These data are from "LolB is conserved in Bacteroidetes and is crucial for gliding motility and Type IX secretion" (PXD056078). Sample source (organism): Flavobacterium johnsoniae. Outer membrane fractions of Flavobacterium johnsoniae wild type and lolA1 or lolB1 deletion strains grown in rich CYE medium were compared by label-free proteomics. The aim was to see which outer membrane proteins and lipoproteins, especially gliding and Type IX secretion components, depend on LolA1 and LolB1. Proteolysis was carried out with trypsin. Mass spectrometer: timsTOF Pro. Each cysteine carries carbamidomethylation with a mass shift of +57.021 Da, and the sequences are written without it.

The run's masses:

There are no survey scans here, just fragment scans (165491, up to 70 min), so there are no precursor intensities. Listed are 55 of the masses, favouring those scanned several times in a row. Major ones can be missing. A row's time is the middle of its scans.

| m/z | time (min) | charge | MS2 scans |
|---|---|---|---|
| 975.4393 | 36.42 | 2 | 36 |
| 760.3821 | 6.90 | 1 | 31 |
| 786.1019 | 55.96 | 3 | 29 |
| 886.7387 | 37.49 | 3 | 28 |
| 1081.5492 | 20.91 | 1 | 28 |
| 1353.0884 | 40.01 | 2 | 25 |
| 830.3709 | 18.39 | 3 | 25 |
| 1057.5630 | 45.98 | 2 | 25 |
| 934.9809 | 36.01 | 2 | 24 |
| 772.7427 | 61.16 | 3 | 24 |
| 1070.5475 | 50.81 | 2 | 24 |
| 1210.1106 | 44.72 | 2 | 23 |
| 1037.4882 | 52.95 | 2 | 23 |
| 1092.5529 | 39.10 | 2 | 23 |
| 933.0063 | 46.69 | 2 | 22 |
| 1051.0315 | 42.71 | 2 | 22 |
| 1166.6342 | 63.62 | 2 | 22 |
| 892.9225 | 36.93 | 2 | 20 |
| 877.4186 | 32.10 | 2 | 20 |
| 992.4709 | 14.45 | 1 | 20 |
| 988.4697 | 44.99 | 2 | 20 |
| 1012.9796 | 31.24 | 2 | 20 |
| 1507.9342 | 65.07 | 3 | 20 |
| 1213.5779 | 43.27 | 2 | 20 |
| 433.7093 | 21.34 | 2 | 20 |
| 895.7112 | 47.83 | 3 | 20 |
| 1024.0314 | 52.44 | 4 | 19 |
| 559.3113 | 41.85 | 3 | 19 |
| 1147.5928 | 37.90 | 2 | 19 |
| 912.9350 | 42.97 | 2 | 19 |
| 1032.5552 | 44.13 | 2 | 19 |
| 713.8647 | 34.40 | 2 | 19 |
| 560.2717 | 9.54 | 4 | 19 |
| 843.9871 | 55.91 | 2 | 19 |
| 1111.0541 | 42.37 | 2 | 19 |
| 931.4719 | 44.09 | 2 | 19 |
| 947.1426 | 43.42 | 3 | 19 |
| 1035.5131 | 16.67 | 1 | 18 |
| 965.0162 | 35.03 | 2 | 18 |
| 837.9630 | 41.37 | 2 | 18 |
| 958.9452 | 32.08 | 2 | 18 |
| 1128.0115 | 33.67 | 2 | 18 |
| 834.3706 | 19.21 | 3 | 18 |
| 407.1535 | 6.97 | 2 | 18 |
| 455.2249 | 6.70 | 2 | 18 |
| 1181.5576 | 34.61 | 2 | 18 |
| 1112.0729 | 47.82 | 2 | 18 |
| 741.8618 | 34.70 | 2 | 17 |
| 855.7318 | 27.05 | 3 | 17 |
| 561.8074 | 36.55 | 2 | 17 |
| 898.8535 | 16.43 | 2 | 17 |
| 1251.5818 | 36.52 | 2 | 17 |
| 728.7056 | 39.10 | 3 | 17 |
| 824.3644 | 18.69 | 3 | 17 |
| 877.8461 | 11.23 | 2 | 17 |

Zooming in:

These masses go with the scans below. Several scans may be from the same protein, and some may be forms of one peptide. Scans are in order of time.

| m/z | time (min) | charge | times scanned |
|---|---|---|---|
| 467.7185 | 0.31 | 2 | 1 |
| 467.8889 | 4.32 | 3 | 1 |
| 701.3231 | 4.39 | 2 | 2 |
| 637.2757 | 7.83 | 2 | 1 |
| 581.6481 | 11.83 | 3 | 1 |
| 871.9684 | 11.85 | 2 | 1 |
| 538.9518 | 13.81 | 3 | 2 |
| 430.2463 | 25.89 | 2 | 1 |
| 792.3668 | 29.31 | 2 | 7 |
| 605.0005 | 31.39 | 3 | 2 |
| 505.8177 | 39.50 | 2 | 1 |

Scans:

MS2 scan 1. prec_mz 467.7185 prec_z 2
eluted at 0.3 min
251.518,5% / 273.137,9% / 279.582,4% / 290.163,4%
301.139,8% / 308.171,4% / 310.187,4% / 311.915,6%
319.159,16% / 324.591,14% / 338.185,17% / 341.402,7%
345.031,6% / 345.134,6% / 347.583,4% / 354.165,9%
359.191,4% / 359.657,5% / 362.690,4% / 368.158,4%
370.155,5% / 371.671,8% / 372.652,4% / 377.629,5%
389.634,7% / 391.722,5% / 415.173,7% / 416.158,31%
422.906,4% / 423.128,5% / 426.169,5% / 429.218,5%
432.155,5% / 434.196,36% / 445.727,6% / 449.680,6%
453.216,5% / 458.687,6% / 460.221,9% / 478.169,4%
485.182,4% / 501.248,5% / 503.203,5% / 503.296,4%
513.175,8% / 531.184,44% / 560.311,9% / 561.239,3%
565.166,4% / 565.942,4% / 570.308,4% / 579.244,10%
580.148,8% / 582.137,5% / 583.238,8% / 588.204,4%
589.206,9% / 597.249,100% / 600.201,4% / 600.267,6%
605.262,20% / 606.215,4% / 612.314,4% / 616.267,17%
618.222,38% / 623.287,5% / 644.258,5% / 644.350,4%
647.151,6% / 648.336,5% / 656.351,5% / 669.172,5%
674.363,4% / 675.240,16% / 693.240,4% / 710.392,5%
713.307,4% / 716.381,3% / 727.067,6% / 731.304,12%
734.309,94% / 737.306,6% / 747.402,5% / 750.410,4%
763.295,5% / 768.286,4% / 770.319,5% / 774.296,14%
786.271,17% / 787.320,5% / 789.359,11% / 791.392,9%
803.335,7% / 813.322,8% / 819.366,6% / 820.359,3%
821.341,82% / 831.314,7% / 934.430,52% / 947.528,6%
Assignment: LSHYDDGK
Confidence: very strong, 99%
Lower-ranked matches: none close
Protein: Lipoprotein (SAMN05444388_105190, A0A1M5P0G1)
Fragment assignments: 597.25 y5; 734.31 y6; 821.34 y7; 934.43 p; 531.18 int(HYDD); 434.20 y4; 416.16 int(HYD); 338.19 b3; 616.27 b5; 319.16 y3; 731.30 b6; 579.24 y5-H2O; 803.34 y7-H2O; 770.32 b7-H2O; 501.25 b4; 310.19 a3

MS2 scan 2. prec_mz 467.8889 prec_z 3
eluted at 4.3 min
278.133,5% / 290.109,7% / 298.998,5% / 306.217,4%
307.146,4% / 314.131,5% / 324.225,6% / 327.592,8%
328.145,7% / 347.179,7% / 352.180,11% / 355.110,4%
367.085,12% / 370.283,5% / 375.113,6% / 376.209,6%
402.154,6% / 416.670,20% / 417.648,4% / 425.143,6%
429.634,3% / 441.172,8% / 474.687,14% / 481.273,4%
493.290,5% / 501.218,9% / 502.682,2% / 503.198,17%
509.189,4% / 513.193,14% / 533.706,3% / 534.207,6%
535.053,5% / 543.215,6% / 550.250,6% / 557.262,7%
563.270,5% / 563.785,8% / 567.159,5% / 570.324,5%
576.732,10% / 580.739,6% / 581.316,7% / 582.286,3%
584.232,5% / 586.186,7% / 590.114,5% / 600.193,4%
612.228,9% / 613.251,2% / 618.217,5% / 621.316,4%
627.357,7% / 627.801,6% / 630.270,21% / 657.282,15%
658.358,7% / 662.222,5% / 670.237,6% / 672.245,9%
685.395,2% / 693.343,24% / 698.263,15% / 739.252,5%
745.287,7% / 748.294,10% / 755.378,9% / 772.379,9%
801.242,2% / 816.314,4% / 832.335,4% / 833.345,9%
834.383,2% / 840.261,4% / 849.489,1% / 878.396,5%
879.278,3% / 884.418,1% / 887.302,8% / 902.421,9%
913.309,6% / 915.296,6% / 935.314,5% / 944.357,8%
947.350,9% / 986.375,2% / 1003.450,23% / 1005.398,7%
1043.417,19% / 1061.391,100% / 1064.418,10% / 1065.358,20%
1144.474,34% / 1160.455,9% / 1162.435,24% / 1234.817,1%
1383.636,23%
Assignment: KLVGGDSDEHGCK
Confidence: very strong, 99%
Lower-ranked matches: none close
Protein: Lipoprotein (SAMN05444388_105190, A0A1M5P0G1)
Fragment assignments: 1061.39 y10; 630.27 y5; 416.67 y7(2+); 772.38 b8; 501.22 y4; 947.35 y8; 1160.46 y11; 745.29 y6; 324.23 b3-NH3; 580.74 y11(2+); 375.11 int(GDSD); 570.32 b6; 307.15 y2; 832.34 y7; 502.68 y9(2+); 986.38 y9-H2O; 613.25 y5-NH3

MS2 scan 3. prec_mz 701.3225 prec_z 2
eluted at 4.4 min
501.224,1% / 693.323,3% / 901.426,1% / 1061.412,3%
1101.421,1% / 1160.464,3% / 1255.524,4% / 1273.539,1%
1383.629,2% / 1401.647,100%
The same neutral mass as scan 2, in a different charge state and at about the same time. Shared peaks include that scan's y4, y10 and y11.
Assignment: KLVGGDSDEHGCK
Confidence: strong, 90%
Lower-ranked matches: none close
Protein: Lipoprotein (SAMN05444388_105190, A0A1M5P0G1)
Fragment assignments: 1401.65 p; 1255.52 b12; 1061.41 y10; 1160.46 y11; 1273.54 y12; 901.43 b9; 501.22 y4

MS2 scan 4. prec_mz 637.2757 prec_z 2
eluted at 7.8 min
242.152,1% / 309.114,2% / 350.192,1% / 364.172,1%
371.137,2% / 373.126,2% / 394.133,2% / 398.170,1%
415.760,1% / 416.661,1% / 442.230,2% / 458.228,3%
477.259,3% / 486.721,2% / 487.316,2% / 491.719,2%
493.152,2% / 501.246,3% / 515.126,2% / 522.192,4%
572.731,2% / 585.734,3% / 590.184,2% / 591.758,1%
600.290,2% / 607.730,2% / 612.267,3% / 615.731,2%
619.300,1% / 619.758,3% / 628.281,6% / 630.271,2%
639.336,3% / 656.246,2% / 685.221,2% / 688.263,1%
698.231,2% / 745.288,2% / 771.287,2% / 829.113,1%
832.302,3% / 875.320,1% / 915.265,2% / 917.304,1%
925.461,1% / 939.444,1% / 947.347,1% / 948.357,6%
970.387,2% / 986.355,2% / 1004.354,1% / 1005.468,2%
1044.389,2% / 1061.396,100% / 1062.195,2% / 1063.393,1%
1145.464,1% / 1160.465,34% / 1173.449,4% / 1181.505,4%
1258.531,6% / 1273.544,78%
Compared with scan 2, the neutral mass is about 128.11 Da lighter. Recurring here: that scan's y5, y6, y7(2+), y8, y10 and y11.
Assignment: LVGGDSDEHGCK
Confidence: very strong, 99%
Lower-ranked matches: none close
Protein: Lipoprotein (SAMN05444388_105190, A0A1M5P0G1)
Fragment assignments: 1061.40 y10; 1273.54 p; 1160.47 y11; 628.28 p-H2O(2+); 522.19 y10-H2O(2+); 612.27 y5-H2O; 630.27 y5; 745.29 y6; 986.36 y9-H2O; 442.23 b5; 1044.39 y10-NH3; 1004.35 y9; 364.17 y3; 416.66 y7(2+); 947.35 y8

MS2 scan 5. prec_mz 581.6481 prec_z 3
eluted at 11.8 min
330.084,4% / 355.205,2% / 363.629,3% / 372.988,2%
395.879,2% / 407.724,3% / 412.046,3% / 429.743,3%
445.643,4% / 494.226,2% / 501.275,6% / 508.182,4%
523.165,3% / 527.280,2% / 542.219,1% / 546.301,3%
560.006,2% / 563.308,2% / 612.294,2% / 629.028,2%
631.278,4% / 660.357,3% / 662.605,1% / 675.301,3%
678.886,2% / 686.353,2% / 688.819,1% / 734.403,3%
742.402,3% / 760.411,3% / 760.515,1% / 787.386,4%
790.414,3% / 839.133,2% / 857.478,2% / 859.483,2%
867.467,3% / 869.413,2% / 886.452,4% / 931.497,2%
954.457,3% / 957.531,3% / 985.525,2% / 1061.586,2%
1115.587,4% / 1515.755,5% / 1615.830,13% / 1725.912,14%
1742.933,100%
Assignment: KVSQENTVVKEPQEK
Confidence: strong, 90%
Lower-ranked matches: none close
Protein: Lipoprotein (SAMN05444388_105190, A0A1M5P0G1)
Fragment assignments: 1742.93 p; 501.28 y4; 1515.76 y13; 886.45 b8; 787.39 b7; 790.41 b14-NH3(2+); 734.40 b13(2+); 957.53 a9; 857.48 y7; 985.53 b9; 686.35 b6; 612.29 y5-H2O

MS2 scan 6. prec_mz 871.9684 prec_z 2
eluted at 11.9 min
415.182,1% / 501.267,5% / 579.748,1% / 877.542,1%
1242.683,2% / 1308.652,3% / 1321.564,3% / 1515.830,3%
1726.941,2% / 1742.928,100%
Assignment: KVSQENTVVKEPQEK
Confidence: weak, 60%
Lower-ranked matches: another sequence or form, weak, 40%
Protein: Lipoprotein (SAMN05444388_105190, A0A1M5P0G1), if the peptide is right
Fragment assignments: 1742.93 p; 501.27 y4; 1242.68 b11

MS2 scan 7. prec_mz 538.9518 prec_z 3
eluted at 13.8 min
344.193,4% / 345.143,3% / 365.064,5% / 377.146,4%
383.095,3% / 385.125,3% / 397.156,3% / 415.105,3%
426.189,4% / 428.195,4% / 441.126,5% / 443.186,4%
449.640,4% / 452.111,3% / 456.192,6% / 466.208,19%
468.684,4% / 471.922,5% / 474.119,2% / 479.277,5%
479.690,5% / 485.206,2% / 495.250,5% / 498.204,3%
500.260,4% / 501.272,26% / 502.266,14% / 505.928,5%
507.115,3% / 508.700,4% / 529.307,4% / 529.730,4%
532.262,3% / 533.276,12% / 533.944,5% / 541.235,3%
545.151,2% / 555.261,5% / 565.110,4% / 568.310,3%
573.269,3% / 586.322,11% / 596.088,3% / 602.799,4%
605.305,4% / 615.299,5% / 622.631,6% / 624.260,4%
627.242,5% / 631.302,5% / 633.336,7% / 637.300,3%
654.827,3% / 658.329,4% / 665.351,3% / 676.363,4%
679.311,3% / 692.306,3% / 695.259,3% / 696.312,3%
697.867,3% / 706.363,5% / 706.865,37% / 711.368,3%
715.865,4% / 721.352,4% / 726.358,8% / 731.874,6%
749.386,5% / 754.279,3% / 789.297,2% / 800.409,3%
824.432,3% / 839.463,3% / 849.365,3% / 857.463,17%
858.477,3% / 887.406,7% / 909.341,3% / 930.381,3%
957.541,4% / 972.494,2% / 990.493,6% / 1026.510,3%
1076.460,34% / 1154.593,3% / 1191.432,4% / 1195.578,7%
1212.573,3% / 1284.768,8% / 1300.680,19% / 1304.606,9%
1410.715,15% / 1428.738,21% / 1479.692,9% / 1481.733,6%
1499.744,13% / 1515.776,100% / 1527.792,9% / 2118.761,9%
Against scan 5, the neutral mass is about 128.09 Da lighter. The peaks in common include scan 5's y4, y7 and y13.
Assignment: VSQENTVVKEPQEK
Confidence: very strong, 99%
Lower-ranked matches: none close
Protein: Lipoprotein (SAMN05444388_105190, A0A1M5P0G1)
Fragment assignments: 1515.78 y13; 501.27 y4; 1428.74 y12; 1300.68 y11; 857.46 y7; 1410.72 y12-H2O; 533.28 p-NH3(3+); 586.32 y10(2+); 726.36 b13-NH3(2+); 749.39 y13-H2O(2+); 505.93 y13(3+); 706.36 y12-NH3(2+); 529.31 y9(2+); 345.14 int(SQE); 839.46 y7-H2O; 1154.59 y10-NH3; 541.24 b5-NH3

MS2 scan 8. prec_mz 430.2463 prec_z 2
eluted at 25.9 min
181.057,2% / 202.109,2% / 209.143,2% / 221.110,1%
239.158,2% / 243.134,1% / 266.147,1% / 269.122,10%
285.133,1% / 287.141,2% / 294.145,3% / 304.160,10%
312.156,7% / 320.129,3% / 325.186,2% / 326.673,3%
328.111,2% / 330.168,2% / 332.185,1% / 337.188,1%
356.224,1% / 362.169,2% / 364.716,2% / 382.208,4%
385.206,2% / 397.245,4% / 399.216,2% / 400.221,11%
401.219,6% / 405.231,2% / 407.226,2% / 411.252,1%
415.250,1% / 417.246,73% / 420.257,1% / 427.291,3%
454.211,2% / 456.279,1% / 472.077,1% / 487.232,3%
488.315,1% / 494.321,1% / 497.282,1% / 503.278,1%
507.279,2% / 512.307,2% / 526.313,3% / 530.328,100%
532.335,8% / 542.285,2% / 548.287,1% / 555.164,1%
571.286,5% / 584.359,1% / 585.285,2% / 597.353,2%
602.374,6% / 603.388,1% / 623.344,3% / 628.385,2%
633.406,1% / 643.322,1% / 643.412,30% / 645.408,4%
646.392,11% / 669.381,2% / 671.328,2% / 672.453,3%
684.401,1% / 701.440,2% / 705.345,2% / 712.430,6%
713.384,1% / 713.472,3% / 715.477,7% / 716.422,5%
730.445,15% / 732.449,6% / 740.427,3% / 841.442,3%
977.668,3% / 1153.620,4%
Assignment: ESIILER
Confidence: moderate, 80%
Lower-ranked matches: ESLLLER, very weak, 15%
These differ only by I and L, which have the same mass.
Protein: Lipoprotein (SAMN05444388_105190, A0A1M5P0G1)
Fragment assignments, taking the likeliest candidate: 530.33 y4; 417.25 y3; 643.41 y5; 730.45 y6; 400.22 y3-NH3; 304.16 y2; 312.16 b3-H2O; 712.43 y6-H2O; 427.29 int(SIIL); 330.17 b3; 243.13 int(LE)

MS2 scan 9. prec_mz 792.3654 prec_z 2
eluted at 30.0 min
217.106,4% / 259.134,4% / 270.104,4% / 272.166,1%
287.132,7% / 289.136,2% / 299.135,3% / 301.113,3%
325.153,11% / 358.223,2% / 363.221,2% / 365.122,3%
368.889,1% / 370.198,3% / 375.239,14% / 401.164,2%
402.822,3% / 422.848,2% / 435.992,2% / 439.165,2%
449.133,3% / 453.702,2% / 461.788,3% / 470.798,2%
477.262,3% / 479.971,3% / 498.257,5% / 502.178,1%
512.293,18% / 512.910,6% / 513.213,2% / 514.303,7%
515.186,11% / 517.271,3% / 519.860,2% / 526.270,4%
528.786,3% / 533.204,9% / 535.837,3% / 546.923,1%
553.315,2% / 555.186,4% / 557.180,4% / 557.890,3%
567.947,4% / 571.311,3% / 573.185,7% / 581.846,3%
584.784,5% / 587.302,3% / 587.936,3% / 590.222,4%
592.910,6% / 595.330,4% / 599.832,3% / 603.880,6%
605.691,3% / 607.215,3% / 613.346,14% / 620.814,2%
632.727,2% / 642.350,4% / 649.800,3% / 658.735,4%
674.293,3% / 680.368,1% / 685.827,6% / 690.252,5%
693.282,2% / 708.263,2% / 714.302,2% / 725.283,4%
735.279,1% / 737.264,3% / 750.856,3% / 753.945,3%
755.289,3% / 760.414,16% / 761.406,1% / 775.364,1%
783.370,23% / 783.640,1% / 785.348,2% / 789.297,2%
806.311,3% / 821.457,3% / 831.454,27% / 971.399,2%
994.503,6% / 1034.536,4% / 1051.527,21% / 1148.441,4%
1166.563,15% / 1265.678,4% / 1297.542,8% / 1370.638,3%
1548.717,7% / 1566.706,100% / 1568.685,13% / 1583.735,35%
Assignment: QSAMDGYAFTHSIR
Confidence: very strong, 99%
Lower-ranked matches: none close
Protein: Molybdopterin molybdenumtransferase (SAMN05444388_102173, A0A1M5IMS2)
Fragment assignments: 1583.74 p; 831.45 y7; 783.37 p-H2O(2+); 1051.53 y9; 512.29 y4; 760.41 y6; 1166.56 y10; 375.24 y3; 613.35 y5; 515.19 b5-H2O; 533.20 b5; 287.13 b3; 994.50 y8; 595.33 y5-H2O; 590.22 b6; 526.27 y9(2+); 270.10 b3-NH3; 517.27 y9-H2O(2+); 806.31 b8-H2O; 971.40 b9; 735.28 b7-H2O

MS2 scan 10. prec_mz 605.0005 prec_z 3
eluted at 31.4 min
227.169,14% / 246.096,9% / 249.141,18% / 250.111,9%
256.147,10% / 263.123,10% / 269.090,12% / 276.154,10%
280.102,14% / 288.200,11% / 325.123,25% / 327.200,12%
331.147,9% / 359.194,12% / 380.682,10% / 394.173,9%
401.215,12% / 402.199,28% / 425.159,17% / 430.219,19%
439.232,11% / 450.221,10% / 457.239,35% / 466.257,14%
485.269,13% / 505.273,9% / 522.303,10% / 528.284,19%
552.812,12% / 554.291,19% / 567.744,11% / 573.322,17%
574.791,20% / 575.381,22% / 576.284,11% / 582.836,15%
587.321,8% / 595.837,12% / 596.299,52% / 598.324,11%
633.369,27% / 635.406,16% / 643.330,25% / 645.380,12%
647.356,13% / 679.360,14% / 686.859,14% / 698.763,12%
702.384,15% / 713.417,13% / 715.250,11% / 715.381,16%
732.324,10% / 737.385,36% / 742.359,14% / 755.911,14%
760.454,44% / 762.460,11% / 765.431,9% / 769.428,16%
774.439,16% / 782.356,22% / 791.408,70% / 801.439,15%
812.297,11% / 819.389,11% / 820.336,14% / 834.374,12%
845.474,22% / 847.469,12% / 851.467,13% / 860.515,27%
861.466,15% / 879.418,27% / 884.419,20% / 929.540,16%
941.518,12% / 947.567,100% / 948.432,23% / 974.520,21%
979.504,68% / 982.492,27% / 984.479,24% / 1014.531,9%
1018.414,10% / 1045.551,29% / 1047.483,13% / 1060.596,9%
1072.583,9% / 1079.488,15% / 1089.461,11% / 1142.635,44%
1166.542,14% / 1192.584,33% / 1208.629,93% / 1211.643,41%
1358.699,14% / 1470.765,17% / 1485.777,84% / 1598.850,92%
Assignment: TLIGATNPAEAAEGTIRK
Confidence: strong, 90%
Lower-ranked matches: none close
Protein: Nucleoside diphosphate kinase (ndk, A5F9Z6)
Fragment assignments: 1598.85 y16; 1485.78 y15; 791.41 y16-NH3(2+); 1142.64 y11; 1045.55 y10; 845.47 y8; 974.52 y9; 774.44 y7; 679.36 y13(2+); 847.47 y17-H2O(2+)

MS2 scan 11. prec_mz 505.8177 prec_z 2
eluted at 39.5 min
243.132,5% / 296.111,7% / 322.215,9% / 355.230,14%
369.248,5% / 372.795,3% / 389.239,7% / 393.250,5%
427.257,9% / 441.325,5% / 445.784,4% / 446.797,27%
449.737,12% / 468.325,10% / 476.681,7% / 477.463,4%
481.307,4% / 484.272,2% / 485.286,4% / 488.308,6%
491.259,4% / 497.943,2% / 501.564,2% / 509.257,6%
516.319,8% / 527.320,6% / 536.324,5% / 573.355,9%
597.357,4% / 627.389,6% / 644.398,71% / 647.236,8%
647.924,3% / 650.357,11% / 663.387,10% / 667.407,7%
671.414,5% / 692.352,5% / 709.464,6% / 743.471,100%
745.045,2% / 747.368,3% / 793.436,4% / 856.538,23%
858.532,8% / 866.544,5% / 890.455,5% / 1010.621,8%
Assignment: GPIVAAILEK
Confidence: very strong, 99%
Lower-ranked matches: none close
Protein: Nucleoside diphosphate kinase (ndk, A5F9Z6)
Fragment assignments: 743.47 y7; 644.40 y6; 856.54 y8; 573.36 y5; 427.26 int(AILE); 1010.62 p; 389.24 y3; 243.13 int(LE); 369.25 int(AAIL)

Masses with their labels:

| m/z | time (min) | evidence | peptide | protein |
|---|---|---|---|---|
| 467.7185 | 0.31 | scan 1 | LSHYDDGK | Lipoprotein (A0A1M5P0G1) |
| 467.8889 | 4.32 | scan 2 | KLVGGDSDEHGCK | Lipoprotein (A0A1M5P0G1) |
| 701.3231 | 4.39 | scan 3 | KLVGGDSDEHGCK | Lipoprotein (A0A1M5P0G1) |
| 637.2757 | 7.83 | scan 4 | LVGGDSDEHGCK | Lipoprotein (A0A1M5P0G1) |
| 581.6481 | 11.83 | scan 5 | KVSQENTVVKEPQEK | Lipoprotein (A0A1M5P0G1) |
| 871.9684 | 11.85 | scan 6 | KVSQENTVVKEPQEK (uncertain) | Lipoprotein (A0A1M5P0G1), if the peptide is right |
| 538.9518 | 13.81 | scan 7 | VSQENTVVKEPQEK | Lipoprotein (A0A1M5P0G1) |
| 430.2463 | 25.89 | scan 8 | ESIILER (I or L uncertain) | Lipoprotein (A0A1M5P0G1) |
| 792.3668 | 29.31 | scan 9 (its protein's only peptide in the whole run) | QSAMDGYAFTHSIR | Molybdopterin molybdenumtransferase (A0A1M5IMS2) (rests on one peptide) |
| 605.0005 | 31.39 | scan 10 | TLIGATNPAEAAEGTIRK | ndk |
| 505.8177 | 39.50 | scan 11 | GPIVAAILEK | ndk |

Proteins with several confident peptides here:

- Scans 1, 2, 3, 4, 5, 7 and 8: 6 peptides of Lipoprotein (SAMN05444388_105190, A0A1M5P0G1). These scans cover residues 20-47, 70-77 and 101-107 of its 140 residues. Scan 6 may belong here too.
- Scans 10 and 11: 2 peptides of Nucleoside diphosphate kinase (ndk, A5F9Z6). These scans cover residues 70-79 and 88-105 of its 139 residues.